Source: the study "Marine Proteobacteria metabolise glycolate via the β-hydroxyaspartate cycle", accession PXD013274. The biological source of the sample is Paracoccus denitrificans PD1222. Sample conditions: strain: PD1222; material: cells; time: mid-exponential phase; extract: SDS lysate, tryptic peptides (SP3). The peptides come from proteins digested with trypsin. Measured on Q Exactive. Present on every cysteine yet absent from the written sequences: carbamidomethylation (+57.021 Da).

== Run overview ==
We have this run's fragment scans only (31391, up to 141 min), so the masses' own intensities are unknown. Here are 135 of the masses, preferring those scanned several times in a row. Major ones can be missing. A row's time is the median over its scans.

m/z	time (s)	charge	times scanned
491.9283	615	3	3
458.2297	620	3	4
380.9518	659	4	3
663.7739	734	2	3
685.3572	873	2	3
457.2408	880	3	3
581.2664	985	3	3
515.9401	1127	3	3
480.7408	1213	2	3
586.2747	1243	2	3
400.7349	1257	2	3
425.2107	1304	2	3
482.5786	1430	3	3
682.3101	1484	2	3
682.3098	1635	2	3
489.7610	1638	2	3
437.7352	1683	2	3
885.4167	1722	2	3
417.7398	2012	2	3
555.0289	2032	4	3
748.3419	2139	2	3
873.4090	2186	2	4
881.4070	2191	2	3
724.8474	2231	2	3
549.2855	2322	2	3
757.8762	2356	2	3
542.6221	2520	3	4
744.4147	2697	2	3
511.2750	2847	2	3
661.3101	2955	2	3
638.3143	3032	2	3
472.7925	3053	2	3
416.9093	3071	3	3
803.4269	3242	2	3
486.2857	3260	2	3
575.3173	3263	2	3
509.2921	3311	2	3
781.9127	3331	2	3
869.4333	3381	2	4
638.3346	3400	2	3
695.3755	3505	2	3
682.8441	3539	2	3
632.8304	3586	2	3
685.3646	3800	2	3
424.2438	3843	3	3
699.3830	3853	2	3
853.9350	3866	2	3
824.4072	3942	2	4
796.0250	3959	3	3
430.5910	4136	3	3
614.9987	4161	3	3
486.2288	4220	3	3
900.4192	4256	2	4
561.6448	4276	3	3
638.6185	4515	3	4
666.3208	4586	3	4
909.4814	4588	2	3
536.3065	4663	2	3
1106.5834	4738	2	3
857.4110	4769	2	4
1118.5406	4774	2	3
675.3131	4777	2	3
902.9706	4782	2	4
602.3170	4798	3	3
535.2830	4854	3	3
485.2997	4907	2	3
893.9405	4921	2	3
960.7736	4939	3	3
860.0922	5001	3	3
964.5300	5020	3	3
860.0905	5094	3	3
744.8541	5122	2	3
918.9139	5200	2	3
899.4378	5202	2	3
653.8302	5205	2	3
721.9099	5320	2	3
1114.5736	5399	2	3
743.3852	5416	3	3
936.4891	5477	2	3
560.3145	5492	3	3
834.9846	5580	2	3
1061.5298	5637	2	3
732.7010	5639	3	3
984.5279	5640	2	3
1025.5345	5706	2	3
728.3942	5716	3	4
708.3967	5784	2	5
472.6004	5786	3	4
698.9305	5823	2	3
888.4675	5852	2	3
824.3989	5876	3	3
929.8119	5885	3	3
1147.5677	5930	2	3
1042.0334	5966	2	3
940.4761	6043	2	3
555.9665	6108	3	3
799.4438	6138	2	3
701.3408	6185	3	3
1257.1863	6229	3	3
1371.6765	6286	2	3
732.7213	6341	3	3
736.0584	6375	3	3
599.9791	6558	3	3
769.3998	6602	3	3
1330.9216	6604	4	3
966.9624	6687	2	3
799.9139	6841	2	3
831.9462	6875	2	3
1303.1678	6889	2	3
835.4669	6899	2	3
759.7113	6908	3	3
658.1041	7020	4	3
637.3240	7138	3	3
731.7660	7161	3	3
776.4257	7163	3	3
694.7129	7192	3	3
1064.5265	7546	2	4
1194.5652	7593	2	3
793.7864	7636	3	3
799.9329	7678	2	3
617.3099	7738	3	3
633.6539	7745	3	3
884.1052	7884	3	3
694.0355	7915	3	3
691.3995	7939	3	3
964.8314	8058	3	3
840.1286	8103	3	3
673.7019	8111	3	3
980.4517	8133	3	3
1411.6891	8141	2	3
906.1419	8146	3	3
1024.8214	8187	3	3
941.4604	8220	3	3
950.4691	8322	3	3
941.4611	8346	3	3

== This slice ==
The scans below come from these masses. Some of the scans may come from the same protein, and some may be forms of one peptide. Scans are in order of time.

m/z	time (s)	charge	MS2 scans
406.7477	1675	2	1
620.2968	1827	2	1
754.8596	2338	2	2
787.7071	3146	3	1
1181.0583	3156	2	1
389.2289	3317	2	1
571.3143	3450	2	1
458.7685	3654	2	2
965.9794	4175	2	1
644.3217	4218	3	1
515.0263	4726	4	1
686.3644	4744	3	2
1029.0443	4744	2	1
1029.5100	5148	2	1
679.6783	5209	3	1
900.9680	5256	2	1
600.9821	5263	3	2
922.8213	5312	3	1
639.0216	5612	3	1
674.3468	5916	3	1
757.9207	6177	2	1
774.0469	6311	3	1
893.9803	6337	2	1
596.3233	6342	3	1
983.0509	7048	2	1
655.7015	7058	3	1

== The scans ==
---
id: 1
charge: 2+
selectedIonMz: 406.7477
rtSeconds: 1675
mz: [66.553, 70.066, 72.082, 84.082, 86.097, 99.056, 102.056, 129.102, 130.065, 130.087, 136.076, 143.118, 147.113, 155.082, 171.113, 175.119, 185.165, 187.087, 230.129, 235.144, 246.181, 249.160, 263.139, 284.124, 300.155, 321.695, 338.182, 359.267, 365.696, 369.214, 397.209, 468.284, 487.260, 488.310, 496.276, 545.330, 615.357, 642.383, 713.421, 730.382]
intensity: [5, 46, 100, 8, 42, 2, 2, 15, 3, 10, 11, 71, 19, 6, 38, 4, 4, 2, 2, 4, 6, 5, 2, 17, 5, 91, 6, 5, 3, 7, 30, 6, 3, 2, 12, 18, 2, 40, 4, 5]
Fragment matches:
imm. V: 72.082
y6++: 321.695
a2: 143.118
imm. P: 70.066
imm. L/I: 86.097
y6: 642.383
b2: 171.113
internal PGEL: 397.209
y1: 147.113
y5: 545.330
internal PGE: 284.124
y1-H2O: 129.102
internal PGELV: 496.276
y1-NH3: 130.087
imm. K-NH3: 84.082
internal PG: 155.082
y2: 246.181
y3: 359.267
internal GEL: 300.155
y7: 713.421
imm. E: 102.056
y4: 488.310
Shortlist:
* VAPGELVK (99%)
From: Acetylornithine aminotransferase (argD, A1B3N9)

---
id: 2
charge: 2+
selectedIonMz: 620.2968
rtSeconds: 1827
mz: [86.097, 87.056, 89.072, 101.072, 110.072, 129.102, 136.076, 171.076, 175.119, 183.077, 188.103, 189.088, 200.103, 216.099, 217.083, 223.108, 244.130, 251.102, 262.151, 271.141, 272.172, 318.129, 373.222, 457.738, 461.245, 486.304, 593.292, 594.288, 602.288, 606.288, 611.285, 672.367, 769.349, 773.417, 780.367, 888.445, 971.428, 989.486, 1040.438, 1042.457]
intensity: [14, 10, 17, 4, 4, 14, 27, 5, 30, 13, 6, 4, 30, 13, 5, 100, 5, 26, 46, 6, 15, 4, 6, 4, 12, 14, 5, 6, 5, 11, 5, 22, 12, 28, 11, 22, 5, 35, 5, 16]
Fragment matches:
a2: 223.108
y9: 989.486
y1: 175.119
y7: 773.417
imm. Y: 136.076
b2: 251.102
y8: 888.445
y6: 672.367
y2: 272.172
imm. L/I: 86.097
y4: 486.304
y3: 373.222
p-H2O++: 611.285
internal TD: 217.083
internal TD-CO: 189.088
internal TDT: 318.129
Shortlist:
* SYTDTGELTPR (99%)
From: 5-oxoprolinase subunit A (pxpA, A1B7K3)

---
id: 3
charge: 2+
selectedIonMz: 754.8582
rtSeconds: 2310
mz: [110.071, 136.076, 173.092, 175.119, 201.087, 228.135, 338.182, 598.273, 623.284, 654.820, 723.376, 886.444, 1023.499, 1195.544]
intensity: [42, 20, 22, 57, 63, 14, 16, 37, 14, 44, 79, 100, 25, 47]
Fragment matches:
y7: 886.444
y6: 723.376
b2: 201.087
y1: 175.119
y10: 1195.544
y11++: 654.820
imm. H: 110.071
y10++: 598.273
y8: 1023.499
a2: 173.092
imm. Y: 136.076
y2: 338.182
b6: 623.284
internal NL: 228.135
Shortlist:
* AELGDHYGNLTYR (99%)
From: 3-oxoacid CoA-transferase, A subunit (Pden_5020, A1BC36)

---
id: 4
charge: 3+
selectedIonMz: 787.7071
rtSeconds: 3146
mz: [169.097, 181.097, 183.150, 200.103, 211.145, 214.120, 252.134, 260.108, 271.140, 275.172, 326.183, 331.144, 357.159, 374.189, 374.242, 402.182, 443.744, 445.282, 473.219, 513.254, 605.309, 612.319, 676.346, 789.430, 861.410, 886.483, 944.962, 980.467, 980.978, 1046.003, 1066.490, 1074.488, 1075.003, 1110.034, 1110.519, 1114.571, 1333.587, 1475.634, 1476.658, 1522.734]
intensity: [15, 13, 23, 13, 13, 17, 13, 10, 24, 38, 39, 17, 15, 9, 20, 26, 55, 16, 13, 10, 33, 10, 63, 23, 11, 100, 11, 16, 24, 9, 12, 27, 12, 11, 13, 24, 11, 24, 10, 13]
Fragment matches:
y9: 886.483
y7: 676.346
y9++: 443.744
y3: 275.172
y6: 605.309
b5: 402.182
b17: 1475.634
y12: 1114.571
b4: 271.140
y8: 789.430
internal PL-CO: 183.150
y4: 374.242
internal CAV: 331.144
b3: 214.120
y5: 445.282
y21++: 980.467
internal AAG: 200.103
y16: 1522.734
internal PL: 211.145
b6: 473.219
y20++: 944.962
internal AGM: 260.108
internal PLACAV: 612.319
internal PLACA: 513.254
a5: 374.189
y22++: 1046.003
Shortlist:
* AAAGMAAGTHGSTYGGNPLACAVGAK (99%)
From: Acetylornithine aminotransferase (argD, A1B3N9)

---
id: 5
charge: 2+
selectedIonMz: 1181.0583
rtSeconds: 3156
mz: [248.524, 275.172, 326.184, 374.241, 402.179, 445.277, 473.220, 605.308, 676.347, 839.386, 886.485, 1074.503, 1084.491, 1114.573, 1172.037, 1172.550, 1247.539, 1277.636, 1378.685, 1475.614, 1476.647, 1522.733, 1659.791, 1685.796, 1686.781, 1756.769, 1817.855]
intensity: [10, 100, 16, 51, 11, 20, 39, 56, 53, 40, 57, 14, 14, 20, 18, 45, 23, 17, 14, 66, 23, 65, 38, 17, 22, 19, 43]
The same neutral mass as scan 4, in a different charge state and at about the same time. Shared peaks include scan 4's y3, y4, y5, y6, y7, y9, y12 and y16.
Fragment matches:
y3: 275.172
y16: 1522.733
y9: 886.485
y6: 605.308
y7: 676.347
y4: 374.241
p-NH3++: 1172.550
y19: 1817.855
b10: 839.386
b6: 473.220
y17: 1659.791
b14: 1247.539
y5: 445.277
y12: 1114.573
b19: 1685.796
y13: 1277.636
b13: 1084.491
y23++: 1074.503
y14: 1378.685
b5: 402.179
Shortlist:
* AAAGMAAGTHGSTYGGNPLACAVGAK (99%)
From: Acetylornithine aminotransferase (argD, A1B3N9)

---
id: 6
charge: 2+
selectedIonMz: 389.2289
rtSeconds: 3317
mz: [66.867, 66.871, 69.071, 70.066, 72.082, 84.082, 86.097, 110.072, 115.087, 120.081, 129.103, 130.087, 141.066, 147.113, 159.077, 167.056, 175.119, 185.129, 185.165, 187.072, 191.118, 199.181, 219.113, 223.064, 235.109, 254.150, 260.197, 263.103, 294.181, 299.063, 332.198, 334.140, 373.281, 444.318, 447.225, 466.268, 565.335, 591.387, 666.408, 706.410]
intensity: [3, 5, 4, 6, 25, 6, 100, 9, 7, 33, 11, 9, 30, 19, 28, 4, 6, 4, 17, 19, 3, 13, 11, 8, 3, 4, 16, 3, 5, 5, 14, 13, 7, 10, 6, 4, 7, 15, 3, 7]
Fragment matches:
imm. L/I: 86.097
imm. F: 120.081
a2: 159.077
b2: 187.072
y1: 147.113
y2: 260.197
y5: 591.387
internal FAL: 332.198
b3: 334.140
y1-H2O: 129.103
internal FA: 219.113
y4: 444.318
y1-NH3: 130.087
y3: 373.281
y6: 706.410
internal DFAL: 447.225
imm. K-NH3: 84.082
internal AL: 185.129
internal DF: 263.103
internal FA-CO: 191.118
internal DF-CO: 235.109
Shortlist:
* ADFALIK (99%)
From: 3-oxoacid CoA-transferase, A subunit (Pden_5020, A1BC36)

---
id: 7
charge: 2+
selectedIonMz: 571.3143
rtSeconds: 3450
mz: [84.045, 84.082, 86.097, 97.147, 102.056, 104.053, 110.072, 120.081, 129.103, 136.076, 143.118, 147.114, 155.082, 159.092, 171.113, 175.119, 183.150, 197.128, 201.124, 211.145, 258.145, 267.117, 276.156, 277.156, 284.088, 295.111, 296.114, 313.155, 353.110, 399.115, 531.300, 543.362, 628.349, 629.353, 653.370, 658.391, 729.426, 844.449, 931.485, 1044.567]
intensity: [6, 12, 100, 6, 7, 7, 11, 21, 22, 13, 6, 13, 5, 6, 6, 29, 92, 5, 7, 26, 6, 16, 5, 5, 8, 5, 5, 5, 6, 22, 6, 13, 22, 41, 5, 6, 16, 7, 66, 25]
Fragment matches:
imm. L/I: 86.097
a2: 183.150
y9: 931.485
y1: 175.119
b2: 211.145
y10: 1044.567
y7: 729.426
y5: 543.362
y8: 844.449
internal LS: 201.124
y6: 658.391
Shortlist:
* PLSDADLAAIR (99%)
From: Acetylornithine aminotransferase (argD, A1B3N9)

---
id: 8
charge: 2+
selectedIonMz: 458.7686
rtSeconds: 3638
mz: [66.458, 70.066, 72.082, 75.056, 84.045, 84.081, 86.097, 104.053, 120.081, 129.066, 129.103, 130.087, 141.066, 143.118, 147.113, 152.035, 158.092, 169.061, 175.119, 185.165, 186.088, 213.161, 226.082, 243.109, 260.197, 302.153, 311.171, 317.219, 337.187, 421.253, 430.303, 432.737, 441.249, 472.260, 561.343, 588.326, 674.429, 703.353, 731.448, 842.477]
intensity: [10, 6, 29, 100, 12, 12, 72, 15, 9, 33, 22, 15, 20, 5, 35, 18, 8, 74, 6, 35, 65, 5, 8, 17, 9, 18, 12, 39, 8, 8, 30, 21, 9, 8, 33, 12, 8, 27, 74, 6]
Fragment matches:
y7: 731.448
b2-NH3: 169.061
imm. L/I: 86.097
b2: 186.088
y3: 317.219
y1: 147.113
y5: 561.343
y4: 430.303
y1-H2O: 129.103
internal GLM: 302.153
b3: 243.109
imm. M: 104.053
y1-NH3: 130.087
imm. Q-NH3: 84.045
imm. K-NH3: 84.081
y2: 260.197
y6: 674.429
b3-NH3: 226.082
a2: 158.092
y8-NH3: 842.477
Shortlist:
* GQGLMLGLK (99%)
From: Acetylornithine aminotransferase (argD, A1B3N9)

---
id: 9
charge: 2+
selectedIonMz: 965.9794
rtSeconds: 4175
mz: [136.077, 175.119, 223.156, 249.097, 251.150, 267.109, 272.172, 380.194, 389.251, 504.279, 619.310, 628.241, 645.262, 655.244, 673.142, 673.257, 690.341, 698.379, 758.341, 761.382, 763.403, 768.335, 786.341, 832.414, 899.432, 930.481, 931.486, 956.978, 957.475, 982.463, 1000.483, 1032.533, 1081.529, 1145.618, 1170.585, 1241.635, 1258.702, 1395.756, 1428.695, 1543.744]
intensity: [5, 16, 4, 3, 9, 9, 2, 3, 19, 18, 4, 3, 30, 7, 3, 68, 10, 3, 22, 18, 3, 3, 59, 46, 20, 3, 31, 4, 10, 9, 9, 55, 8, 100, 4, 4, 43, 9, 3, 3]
Fragment matches:
y11: 1145.618
b6: 673.257
b7: 786.341
y10: 1032.533
y8: 832.414
y12: 1258.702
y9: 931.486
a6: 645.262
b8: 899.432
y3: 389.251
y4: 504.279
y7: 761.382
y1: 175.119
y6: 690.341
p-NH3++: 957.475
internal EH: 267.109
y13: 1395.756
internal HI: 251.150
b9: 1000.483
b9-H2O: 982.463
b10-H2O: 1081.529
b6-H2O: 655.244
imm. Y: 136.077
b11: 1170.585
y5: 619.310
p-H2O++: 956.978
internal HI-CO: 223.156
b7-H2O: 768.335
y13++: 698.379
internal EH-H2O: 249.097
internal EHI: 380.194
Shortlist:
* AGYDEHILTVAAADDTLR (99%)
From: Acetylornithine aminotransferase (argD, A1B3N9)

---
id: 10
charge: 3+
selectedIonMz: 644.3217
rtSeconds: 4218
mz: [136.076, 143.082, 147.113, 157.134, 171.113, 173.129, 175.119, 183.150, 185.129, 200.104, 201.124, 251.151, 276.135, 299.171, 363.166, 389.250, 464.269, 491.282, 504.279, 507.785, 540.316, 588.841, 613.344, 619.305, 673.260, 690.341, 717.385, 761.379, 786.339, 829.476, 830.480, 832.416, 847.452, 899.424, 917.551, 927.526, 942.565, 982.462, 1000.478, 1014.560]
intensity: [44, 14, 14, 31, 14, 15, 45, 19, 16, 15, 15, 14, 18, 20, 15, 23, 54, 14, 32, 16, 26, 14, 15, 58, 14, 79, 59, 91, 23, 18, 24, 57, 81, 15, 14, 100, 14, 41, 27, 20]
Same neutral mass as scan 9, at another charge. Recurring here: that scan's b9, y1, y3, y4, y5, y6, y7 and y8.
Fragment matches:
y7: 761.379
y6: 690.341
y5: 619.305
y8: 832.416
y1: 175.119
imm. Y: 136.076
b9-H2O: 982.462
y4: 504.279
b9: 1000.478
y3: 389.250
b7: 786.339
internal TV: 201.124
b8: 899.424
internal TV-CO: 173.129
internal AA: 143.082
b6: 673.260
internal HI: 251.151
internal VA: 171.113
Shortlist:
* AGYDEHILTVAAADDTLR (99%)
From: Acetylornithine aminotransferase (argD, A1B3N9)

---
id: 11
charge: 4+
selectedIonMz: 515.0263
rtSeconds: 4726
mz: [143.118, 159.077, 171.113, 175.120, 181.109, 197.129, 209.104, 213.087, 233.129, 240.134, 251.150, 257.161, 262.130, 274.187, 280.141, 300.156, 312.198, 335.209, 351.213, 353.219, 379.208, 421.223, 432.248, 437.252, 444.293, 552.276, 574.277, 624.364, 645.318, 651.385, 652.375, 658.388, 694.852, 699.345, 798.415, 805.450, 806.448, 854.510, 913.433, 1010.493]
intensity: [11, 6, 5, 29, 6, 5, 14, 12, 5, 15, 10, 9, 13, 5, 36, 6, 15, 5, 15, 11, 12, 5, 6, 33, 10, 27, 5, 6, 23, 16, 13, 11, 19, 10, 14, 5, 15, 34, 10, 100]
Fragment matches:
y8: 1010.493
internal AAH: 280.141
y3: 437.252
y1: 175.120
y4: 552.276
y11++: 645.318
y12++: 694.852
b6-H2O: 651.385
b2-NH3: 240.134
internal AH: 209.104
y6: 798.415
internal VAAH: 379.208
internal PD: 213.087
internal GL-CO: 143.118
b3-NH3: 353.219
y5: 699.345
y7: 913.433
b2: 257.161
internal AH-CO: 181.109
internal LEG: 300.156
internal GL: 171.113
y9++: 574.277
y2: 274.187
Shortlist:
* QKLEGLVAAHPDVFDYVR (99%)
From: Acetylornithine aminotransferase (argD, A1B3N9)

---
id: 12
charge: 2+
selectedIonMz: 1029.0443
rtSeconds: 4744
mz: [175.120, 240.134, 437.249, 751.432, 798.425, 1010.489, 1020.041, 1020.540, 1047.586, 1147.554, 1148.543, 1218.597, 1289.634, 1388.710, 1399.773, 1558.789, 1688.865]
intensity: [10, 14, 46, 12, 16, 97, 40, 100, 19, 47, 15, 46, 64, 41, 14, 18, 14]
The same neutral mass as scan 11, in a different charge state and at about the same time. The peaks in common include that scan's y1, y3, y6 and y8.
Fragment matches:
p-NH3++: 1020.540
y8: 1010.489
y11: 1289.634
y9: 1147.554
y10: 1218.597
y3: 437.249
y12: 1388.710
p-H2O++: 1020.041
b10: 1047.586
y14: 1558.789
y6: 798.425
b2-NH3: 240.134
b7-NH3: 751.432
y1: 175.120
Shortlist:
* QKLEGLVAAHPDVFDYVR (99%)
From: Acetylornithine aminotransferase (argD, A1B3N9)

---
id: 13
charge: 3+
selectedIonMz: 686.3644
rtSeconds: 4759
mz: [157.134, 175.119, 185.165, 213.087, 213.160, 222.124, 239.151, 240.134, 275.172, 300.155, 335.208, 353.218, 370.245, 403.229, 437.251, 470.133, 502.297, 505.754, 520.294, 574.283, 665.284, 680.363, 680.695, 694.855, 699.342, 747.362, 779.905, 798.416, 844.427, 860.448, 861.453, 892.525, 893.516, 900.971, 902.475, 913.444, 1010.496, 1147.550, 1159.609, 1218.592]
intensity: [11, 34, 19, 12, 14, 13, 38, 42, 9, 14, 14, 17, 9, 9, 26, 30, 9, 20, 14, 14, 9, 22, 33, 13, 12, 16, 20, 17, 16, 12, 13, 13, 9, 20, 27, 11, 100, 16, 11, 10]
Same neutral mass as scan 12, at another charge and at about the same time. The peaks in common include that scan's y1, y3, y6, y8, y9 and y10.
Fragment matches:
y8: 1010.496
b2-NH3: 240.134
b2-H2O: 239.151
y1: 175.119
p-NH3+++: 680.695
y3: 437.251
p-H2O+++: 680.363
y14++: 779.905
y16++: 900.971
y8++: 505.754
internal LV-CO: 185.165
b3-NH3: 353.218
y6: 798.416
y15++: 844.427
y9: 1147.550
internal LEG: 300.155
y9++: 574.283
internal LV: 213.160
b9-H2O: 892.525
y12++: 694.855
internal PD: 213.087
y5: 699.342
y7: 913.444
y10: 1218.592
b9-NH3: 893.516
b3: 370.245
Shortlist:
* QKLEGLVAAHPDVFDYVR (99%)
From: Acetylornithine aminotransferase (argD, A1B3N9)

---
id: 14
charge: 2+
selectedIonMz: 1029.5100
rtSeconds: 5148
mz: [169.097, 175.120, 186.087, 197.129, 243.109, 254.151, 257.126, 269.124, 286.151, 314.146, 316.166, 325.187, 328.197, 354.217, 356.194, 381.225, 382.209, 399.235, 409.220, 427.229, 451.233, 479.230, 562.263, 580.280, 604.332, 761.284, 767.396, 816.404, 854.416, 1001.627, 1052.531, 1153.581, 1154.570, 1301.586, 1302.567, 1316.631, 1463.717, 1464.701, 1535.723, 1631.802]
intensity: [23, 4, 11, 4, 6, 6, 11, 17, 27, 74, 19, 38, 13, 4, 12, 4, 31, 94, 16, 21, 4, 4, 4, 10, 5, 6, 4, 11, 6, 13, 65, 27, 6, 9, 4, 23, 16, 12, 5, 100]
Fragment matches:
y15: 1631.802
a6: 399.235
b5: 314.146
y10: 1052.531
a5: 286.151
y11: 1153.581
internal PA: 169.097
y12: 1316.631
b6: 427.229
internal PAF: 316.166
b6-H2O: 409.220
y13: 1463.717
y15++: 816.404
b3: 186.087
b4: 257.126
internal PAFYT: 580.280
y8: 854.416
internal GGAG: 243.109
y6: 604.332
internal PAFY: 479.230
y7: 767.396
Shortlist:
* AGGAGIPAFYTPTSYGTDLAK (99%)
From: 3-oxoacid CoA-transferase, A subunit (Pden_5020, A1BC36)

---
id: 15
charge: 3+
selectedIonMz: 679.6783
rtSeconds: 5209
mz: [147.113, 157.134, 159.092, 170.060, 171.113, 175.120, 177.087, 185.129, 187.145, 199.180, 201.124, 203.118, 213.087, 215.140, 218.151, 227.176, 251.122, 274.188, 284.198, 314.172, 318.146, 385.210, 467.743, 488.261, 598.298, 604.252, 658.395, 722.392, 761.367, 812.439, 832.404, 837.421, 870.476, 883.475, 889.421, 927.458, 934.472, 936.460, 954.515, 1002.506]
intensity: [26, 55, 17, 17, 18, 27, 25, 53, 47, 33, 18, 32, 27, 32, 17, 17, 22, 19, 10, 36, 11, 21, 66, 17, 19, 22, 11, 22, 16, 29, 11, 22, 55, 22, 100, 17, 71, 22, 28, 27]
Fragment matches:
b8: 889.421
y8: 934.472
y8++: 467.743
y8-CH4SO: 870.476
b9: 1002.506
y1: 147.113
internal PDIM(+15.99)M: 604.252
y7: 837.421
y6: 722.392
b5: 598.298
y2-NH3: 201.124
y2: 218.151
b6: 761.367
b7: 832.404
y6-CH4SO: 658.395
Shortlist:
* LFAHEYAGITPDIM(+15.99)MIAK (60%)
* LFAHEYAGITPDIMM(+15.99)IAK (40%)
Too few site-determining ions to place the modification firmly.
From: Acetylornithine aminotransferase (argD, A1B3N9)

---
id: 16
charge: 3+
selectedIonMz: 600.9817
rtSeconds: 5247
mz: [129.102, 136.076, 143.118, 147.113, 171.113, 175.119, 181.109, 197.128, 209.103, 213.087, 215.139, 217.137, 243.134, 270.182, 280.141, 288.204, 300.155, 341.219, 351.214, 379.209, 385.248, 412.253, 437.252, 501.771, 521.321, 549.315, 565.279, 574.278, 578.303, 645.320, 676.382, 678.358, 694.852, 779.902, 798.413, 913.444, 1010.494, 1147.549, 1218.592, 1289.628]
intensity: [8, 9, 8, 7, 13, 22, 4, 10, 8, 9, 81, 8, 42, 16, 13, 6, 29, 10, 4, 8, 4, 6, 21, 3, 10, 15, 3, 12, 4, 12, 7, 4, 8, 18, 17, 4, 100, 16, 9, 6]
Compared with scan 13, the neutral mass is about 256.15 Da lighter. Recurring here: scan 13's y6, y7, y8, y9, y9++, y10, y12++ and y14++.
Fragment matches:
y8: 1010.494
a2: 215.139
b2: 243.134
b3: 300.155
y1: 175.119
y3: 437.252
y14++: 779.902
y6: 798.413
y9: 1147.549
internal GLV: 270.182
internal GL: 171.113
internal AAH: 280.141
y11++: 645.320
y9++: 574.278
internal GLVA: 341.219
internal PD: 213.087
y10: 1218.592
imm. Y: 136.076
internal AH: 209.103
y12++: 694.852
internal GL-CO: 143.118
internal VAAH: 379.209
y11: 1289.628
y7: 913.444
internal AH-CO: 181.109
y9-H2O++: 565.279
Shortlist:
* LEGLVAAHPDVFDYVR (99%)
From: Acetylornithine aminotransferase (argD, A1B3N9)

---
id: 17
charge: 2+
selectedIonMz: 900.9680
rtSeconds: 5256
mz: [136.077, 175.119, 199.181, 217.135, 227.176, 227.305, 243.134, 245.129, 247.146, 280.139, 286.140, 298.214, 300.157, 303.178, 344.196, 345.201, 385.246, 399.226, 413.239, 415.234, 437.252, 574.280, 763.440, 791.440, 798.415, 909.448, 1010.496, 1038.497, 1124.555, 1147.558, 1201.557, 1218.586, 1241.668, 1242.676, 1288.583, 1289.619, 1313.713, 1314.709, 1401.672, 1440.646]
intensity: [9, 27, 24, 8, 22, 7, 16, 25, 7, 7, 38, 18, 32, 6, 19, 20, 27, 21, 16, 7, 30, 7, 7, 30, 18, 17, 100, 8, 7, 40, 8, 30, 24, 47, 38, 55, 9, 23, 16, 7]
Same neutral mass as scan 16, at another charge and at about the same time. The peaks in common include scan 16's y1, y3, y6, y8, y9, y9++, y10 and y11.
Fragment matches:
y8: 1010.496
y11: 1289.619
y9: 1147.558
b3: 300.157
y3: 437.252
y10: 1218.586
b8: 791.440
y1: 175.119
a4: 385.246
internal EGLV: 399.226
y6: 798.415
b4: 413.239
b2: 243.134
imm. Y: 136.077
y10-NH3: 1201.557
y9++: 574.280
internal VF: 247.146
internal AAH: 280.139
Shortlist:
* LEGLVAAHPDVFDYVR (99%)
From: Acetylornithine aminotransferase (argD, A1B3N9)

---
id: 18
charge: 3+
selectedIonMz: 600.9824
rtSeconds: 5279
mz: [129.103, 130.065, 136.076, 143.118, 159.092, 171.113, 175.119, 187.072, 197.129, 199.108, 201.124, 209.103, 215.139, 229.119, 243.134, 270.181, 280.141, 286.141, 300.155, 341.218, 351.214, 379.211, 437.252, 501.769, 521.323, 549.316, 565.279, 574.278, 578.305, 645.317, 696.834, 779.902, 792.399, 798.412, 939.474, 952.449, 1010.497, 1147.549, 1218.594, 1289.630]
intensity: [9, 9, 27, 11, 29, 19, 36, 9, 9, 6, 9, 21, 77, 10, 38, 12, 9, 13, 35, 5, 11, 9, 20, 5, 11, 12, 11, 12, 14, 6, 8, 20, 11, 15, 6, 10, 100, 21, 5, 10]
The same precursor as scan 16. The peaks in common include scan 16's y6, y8, y9, y9++, y10, y11, y11++ and y14++.
Fragment matches:
y8: 1010.497
a2: 215.139
b2: 243.134
y1: 175.119
b3: 300.155
imm. Y: 136.076
internal AH: 209.103
y9: 1147.549
y14++: 779.902
y3: 437.252
internal GL: 171.113
y6: 798.412
internal GLV: 270.181
y9++: 574.278
internal GL-CO: 143.118
y9-H2O++: 565.279
y11: 1289.630
internal EG: 187.072
internal AAH: 280.141
internal VAAH: 379.211
y11++: 645.317
y10: 1218.594
internal GLVA: 341.218
Shortlist:
* LEGLVAAHPDVFDYVR (99%)
From: Acetylornithine aminotransferase (argD, A1B3N9)

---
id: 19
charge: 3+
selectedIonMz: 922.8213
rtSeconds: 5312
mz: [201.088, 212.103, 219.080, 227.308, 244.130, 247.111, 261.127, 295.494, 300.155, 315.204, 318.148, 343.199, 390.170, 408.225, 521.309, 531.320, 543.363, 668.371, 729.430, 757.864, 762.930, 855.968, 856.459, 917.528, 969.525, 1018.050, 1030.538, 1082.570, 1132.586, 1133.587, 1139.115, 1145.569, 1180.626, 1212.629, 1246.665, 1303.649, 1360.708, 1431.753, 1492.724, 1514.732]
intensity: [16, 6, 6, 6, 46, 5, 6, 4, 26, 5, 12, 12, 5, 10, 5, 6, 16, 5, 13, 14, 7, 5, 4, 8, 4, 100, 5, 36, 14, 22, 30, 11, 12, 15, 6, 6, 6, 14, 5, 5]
Fragment matches:
y20++: 1018.050
b3: 244.130
y21++: 1082.570
y22++: 1139.115
internal ADL: 300.155
y5: 543.363
y23++: 1212.629
y7: 729.430
internal AVM(+15.99): 318.148
b4: 343.199
y15++: 762.930
internal M(+15.99)L: 261.127
a4: 315.204
y17++: 855.968
internal VM(+15.99): 247.111
internal M(+15.99)LE: 390.170
y19++: 969.525
Shortlist:
* TAAVM(+15.99)LEPVQGEGGIRPLSDADLAAIR (90%)
From: Acetylornithine aminotransferase (argD, A1B3N9)

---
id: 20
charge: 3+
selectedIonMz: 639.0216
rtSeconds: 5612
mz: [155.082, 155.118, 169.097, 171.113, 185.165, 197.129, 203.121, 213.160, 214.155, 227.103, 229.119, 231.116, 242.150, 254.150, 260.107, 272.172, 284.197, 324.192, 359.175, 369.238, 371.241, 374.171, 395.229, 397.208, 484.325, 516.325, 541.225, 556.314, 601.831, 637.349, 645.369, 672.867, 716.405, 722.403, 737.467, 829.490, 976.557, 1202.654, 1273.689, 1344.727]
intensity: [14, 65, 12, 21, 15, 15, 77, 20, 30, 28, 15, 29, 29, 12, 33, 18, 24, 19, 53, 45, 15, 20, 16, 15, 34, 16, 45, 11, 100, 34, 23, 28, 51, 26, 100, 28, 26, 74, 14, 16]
Fragment matches:
y10++: 601.831
a2: 203.121
y10: 1202.654
b3: 359.175
y6: 716.405
y11++: 637.349
internal MQ: 260.107
internal QI-CO: 214.155
b2: 231.116
internal QI: 242.150
internal PE: 227.103
y7: 829.490
y12++: 672.867
y13++: 722.403
y8: 976.557
internal IVA: 284.197
y5: 645.369
internal VA: 171.113
internal PEF: 374.171
internal IV: 213.160
y12: 1344.727
y4: 516.325
internal IV-CO: 185.165
y11: 1273.689
internal AP: 169.097
Shortlist:
* VMQIVAAPEFLAEVNRK (99%)
From: Acetylornithine aminotransferase (argD, A1B3N9)
Likely also present: IDAPLPAGAEDMPGVIVPR/3 at m/z 640.01, with b2 229.119, y2 272.172, y3 371.241, b4 397.208, y4 484.325, y7 737.467

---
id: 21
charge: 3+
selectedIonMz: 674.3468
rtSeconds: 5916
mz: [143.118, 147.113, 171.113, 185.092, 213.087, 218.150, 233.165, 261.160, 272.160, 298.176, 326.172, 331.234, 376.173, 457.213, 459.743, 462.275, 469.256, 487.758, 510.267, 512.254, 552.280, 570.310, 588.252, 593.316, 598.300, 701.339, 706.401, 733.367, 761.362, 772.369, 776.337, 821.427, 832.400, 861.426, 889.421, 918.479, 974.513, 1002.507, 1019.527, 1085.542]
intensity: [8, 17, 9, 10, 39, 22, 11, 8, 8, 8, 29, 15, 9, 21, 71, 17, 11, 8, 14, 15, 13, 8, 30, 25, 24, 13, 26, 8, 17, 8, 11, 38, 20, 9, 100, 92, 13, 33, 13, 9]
Fragment matches:
b8: 889.421
y8: 918.479
y8++: 459.743
internal PD: 213.087
y7: 821.427
b9: 1002.507
internal PDIMM: 588.252
internal PDI: 326.172
y6: 706.401
y5: 593.316
b5: 598.300
y2: 218.150
internal PDIM: 457.213
b7: 832.400
y1: 147.113
b6: 761.362
y4: 462.275
y3: 331.234
y9++: 510.267
y9: 1019.527
b10++: 552.280
internal PDIMMI: 701.339
a9: 974.513
a2: 233.165
b4: 469.256
internal PD-CO: 185.092
a8: 861.426
internal GI: 171.113
internal IMM: 376.173
b10-H2O: 1085.542
internal GI-CO: 143.118
a6: 733.367
b2: 261.160
internal GIT: 272.160
Shortlist:
* LFAHEYAGITPDIMMIAK (99%)
From: Acetylornithine aminotransferase (argD, A1B3N9)

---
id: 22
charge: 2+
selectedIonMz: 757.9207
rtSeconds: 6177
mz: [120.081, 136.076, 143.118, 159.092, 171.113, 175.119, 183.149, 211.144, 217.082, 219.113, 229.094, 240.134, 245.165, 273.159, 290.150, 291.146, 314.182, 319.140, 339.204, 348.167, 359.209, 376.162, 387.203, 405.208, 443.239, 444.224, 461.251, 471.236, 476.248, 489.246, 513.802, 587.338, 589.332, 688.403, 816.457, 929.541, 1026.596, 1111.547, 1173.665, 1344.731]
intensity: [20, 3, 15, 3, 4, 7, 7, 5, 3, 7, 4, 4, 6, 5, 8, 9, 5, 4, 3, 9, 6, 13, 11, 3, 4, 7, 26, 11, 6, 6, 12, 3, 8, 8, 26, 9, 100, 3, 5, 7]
Fragment matches:
y10: 1026.596
y8: 816.457
a6: 461.251
imm. F: 120.081
a2: 143.118
y10++: 513.802
y3-H2O: 387.203
b6-H2O: 471.236
y9: 929.541
y5: 589.332
y6: 688.403
y1: 175.119
internal PL-CO: 183.149
y14: 1344.731
y4: 476.248
b6: 489.246
internal PL: 211.144
y11: 1173.665
b2: 171.113
internal GGGF: 319.140
y3: 405.208
y11++: 587.338
internal PLGA: 339.204
Shortlist:
* GIGGGFPLGAVLATER (99%)
From: Acetylornithine aminotransferase (argD, A1B3N9)

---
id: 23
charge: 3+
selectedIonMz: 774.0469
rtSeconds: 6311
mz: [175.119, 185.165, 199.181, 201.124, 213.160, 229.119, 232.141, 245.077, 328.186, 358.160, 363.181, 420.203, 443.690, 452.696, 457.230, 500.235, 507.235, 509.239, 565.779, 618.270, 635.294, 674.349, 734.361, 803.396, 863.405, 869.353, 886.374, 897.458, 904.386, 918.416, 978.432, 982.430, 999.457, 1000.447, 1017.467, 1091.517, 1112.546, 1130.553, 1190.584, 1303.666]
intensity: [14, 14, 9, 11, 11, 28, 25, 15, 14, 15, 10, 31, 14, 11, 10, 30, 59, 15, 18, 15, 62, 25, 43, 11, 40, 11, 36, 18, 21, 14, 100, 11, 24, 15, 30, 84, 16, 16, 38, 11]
Fragment matches:
y9: 978.432
y10: 1091.517
y6: 635.294
y5: 507.235
y7: 734.361
y8: 863.405
y11: 1190.584
b8-H2O: 886.374
y4: 420.203
b9: 1017.467
internal LD: 229.119
y2: 232.141
b9-H2O: 999.457
b8: 904.386
b10: 1130.553
b10-H2O: 1112.546
internal DE: 245.077
b9-NH3: 1000.447
internal LDE: 358.160
y6-NH3: 618.270
internal VLD: 328.186
internal LV-CO: 185.165
y1: 175.119
internal LV: 213.160
internal LD-CO: 201.124
y12: 1303.666
y3: 363.181
internal VLDE: 457.230
Shortlist:
* QLCDQTGTLLVLDEVQSGMGR (99%)
From: Acetylornithine aminotransferase (argD, A1B3N9)

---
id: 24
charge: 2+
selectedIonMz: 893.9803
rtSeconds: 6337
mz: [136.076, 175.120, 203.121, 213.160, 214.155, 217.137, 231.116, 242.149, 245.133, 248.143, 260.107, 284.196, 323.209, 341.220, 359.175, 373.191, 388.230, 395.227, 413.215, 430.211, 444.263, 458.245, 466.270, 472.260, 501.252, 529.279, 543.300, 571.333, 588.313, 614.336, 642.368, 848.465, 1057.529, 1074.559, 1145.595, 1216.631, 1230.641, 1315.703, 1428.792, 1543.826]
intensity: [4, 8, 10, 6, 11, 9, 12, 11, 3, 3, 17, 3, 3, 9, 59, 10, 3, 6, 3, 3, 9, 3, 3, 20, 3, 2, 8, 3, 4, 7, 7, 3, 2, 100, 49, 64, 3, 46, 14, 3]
Compared with scan 20, this peptide measures about 128.10 Da lighter. Recurring here: that scan's b2 and b3. Moved by the same mass: scan 20's y4 to 388.230 (y3 here), y6 to 588.313 (y5 here), y8 to 848.465 (y7 here), y10 to 1074.559 (y9 here), y11 to 1145.595 (y10 here).
Fragment matches:
y9: 1074.559
y11: 1216.631
b3: 359.175
y10: 1145.595
y12: 1315.703
b4: 472.260
internal MQ: 260.107
y13: 1428.792
b2: 231.116
internal QI-CO: 214.155
internal QI: 242.149
a2: 203.121
internal MQI: 373.191
internal QIV: 341.220
a4: 444.263
y1: 175.120
b6: 642.368
internal IV: 213.160
y5: 588.313
y3: 388.230
y7: 848.465
internal IVA: 284.196
b5: 571.333
y9-NH3: 1057.529
Shortlist:
* VMQIVAAPEFLAEVNR (99%)
From: Acetylornithine aminotransferase (argD, A1B3N9)

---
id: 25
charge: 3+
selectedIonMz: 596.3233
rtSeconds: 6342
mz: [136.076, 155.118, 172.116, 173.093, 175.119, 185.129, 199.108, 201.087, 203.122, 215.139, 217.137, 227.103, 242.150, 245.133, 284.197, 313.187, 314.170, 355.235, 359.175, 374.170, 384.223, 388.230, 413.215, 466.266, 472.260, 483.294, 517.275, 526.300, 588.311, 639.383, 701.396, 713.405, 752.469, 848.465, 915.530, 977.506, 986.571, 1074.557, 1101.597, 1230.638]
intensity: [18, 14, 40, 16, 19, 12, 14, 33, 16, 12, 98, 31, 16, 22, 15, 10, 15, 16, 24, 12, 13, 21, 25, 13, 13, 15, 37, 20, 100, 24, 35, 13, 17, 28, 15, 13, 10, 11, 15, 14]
Same neutral mass as scan 24, in a different charge state and at about the same time. Recurring here: that scan's b3, b4, y1, y3, y5, y7 and y9.
Fragment matches:
y5: 588.311
y4: 517.275
y6: 701.396
y7: 848.465
b3: 359.175
y3: 388.230
y1: 175.119
internal IVAA: 355.235
internal VAA: 242.150
a2: 203.122
internal LAE: 314.170
internal IVA: 284.197
b4: 472.260
b7: 713.405
y8: 977.506
internal PEF: 374.170
y9: 1074.557
Shortlist:
* VMQIVAAPEFLAEVNR (99%)
From: Acetylornithine aminotransferase (argD, A1B3N9)
Likely also present: MIAELEDAYILLHEK/3 at m/z 596.65, with b2 245.133, y3 413.215, y4 526.300, y5 639.383, y6 752.469, y7 915.530, y8 986.571, y9 1101.597, y10 1230.638

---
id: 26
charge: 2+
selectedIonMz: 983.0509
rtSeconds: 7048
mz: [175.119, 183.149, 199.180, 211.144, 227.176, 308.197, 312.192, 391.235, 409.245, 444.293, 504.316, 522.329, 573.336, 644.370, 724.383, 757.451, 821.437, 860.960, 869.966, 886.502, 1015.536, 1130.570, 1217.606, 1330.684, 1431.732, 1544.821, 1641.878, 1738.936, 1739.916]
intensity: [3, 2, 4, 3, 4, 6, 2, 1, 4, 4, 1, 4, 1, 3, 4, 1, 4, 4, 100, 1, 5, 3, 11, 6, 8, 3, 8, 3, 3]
Fragment matches:
y16++: 869.966
y11: 1217.606
y13: 1431.732
y15: 1641.878
internal LPP: 308.197
y12: 1330.684
y9: 1015.536
internal PPLT: 409.245
b2: 227.176
a2: 199.180
y4: 444.293
internal PPLTI: 522.329
y15++: 821.437
y16-H2O++: 860.960
y10: 1130.570
y6: 644.370
y16: 1738.936
y1: 175.119
internal LP: 211.144
y14: 1544.821
internal PLT: 312.192
internal LP-CO: 183.149
y7: 757.451
y8: 886.502
y5: 573.336
Shortlist:
* LLPPLTISDEEIAEAVVR (99%)
From: Acetylornithine aminotransferase (argD, A1B3N9)

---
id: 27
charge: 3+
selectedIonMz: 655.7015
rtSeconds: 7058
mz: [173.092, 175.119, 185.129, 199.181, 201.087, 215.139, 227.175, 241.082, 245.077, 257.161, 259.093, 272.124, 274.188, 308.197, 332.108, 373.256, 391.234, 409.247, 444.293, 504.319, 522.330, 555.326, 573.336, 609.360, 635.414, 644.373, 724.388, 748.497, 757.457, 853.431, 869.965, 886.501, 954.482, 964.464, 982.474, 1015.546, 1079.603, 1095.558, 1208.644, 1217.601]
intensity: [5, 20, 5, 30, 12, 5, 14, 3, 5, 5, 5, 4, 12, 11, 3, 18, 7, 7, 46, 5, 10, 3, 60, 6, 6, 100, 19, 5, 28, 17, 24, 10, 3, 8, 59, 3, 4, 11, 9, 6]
The same neutral mass as scan 26, at another charge and at about the same time. Recurring here: that scan's y4, y5, y6, y7, y8, y9, y11 and y16++.
Fragment matches:
y6: 644.373
y5: 573.336
y4: 444.293
a2: 199.181
y7: 757.457
y16++: 869.965
y1: 175.119
y3: 373.256
b2: 227.175
y2: 274.188
internal AE: 201.087
internal LPP: 308.197
y8: 886.501
internal PPLTI: 522.330
b11: 1208.644
internal PPLT: 409.247
internal PPLTIS: 609.360
y11: 1217.601
b6: 635.414
internal EE: 259.093
internal DE: 245.077
b7: 748.497
internal IA: 185.129
y2-NH3: 257.161
internal LT: 215.139
internal AE-CO: 173.092
internal AEA: 272.124
b10: 1079.603
internal SDE: 332.108
y5-H2O: 555.326
y9: 1015.546
internal EE-H2O: 241.082
Shortlist:
* LLPPLTISDEEIAEAVVR (95%)
From: Acetylornithine aminotransferase (argD, A1B3N9)

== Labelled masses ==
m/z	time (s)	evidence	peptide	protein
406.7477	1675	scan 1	VAPGELVK	argD
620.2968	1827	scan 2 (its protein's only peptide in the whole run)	SYTDTGELTPR	pxpA (rests on one peptide)
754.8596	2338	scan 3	AELGDHYGNLTYR	3-oxoacid CoA-transferase, A subunit (A1BC36)
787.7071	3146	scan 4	AAAGMAAGTHGSTYGGNPLACAVGAK	argD
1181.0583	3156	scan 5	AAAGMAAGTHGSTYGGNPLACAVGAK	argD
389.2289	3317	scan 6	ADFALIK	3-oxoacid CoA-transferase, A subunit (A1BC36)
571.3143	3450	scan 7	PLSDADLAAIR	argD
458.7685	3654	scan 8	GQGLMLGLK	argD
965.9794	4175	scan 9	AGYDEHILTVAAADDTLR	argD
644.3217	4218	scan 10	AGYDEHILTVAAADDTLR	argD
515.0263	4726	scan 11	QKLEGLVAAHPDVFDYVR	argD
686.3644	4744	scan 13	QKLEGLVAAHPDVFDYVR	argD
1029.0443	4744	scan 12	QKLEGLVAAHPDVFDYVR	argD
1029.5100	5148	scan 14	AGGAGIPAFYTPTSYGTDLAK	3-oxoacid CoA-transferase, A subunit (A1BC36)
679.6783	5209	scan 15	LFAHEYAGITPDIM(+15.99)MIAK (site uncertain)	argD
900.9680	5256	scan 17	LEGLVAAHPDVFDYVR	argD
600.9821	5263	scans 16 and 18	LEGLVAAHPDVFDYVR	argD
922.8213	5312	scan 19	TAAVM(+15.99)LEPVQGEGGIRPLSDADLAAIR	argD
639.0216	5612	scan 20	VMQIVAAPEFLAEVNRK	argD
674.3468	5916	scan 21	LFAHEYAGITPDIMMIAK	argD
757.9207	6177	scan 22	GIGGGFPLGAVLATER	argD
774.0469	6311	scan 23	QLCDQTGTLLVLDEVQSGMGR	argD
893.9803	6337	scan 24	VMQIVAAPEFLAEVNR	argD
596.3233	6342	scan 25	VMQIVAAPEFLAEVNR	argD
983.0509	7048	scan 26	LLPPLTISDEEIAEAVVR	argD
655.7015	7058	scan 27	LLPPLTISDEEIAEAVVR	argD

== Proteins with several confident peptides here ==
- Scans 1, 4, 5, 7, 8, 9, 10, 11, 12, 13, 15, 16, 17, 18, 19, 20, 21, 22, 23, 24, 25, 26 and 27: 14 peptides of Acetylornithine aminotransferase (argD, A1B3N9). These scans cover residues 175-222, 226-302, 308-334 and 337-380 of its 390 residues.
- Scans 3, 6 and 14: 3 peptides of 3-oxoacid CoA-transferase, A subunit (Pden_5020, A1BC36). These scans cover residues 116-136 and 156-175 of its 249 residues.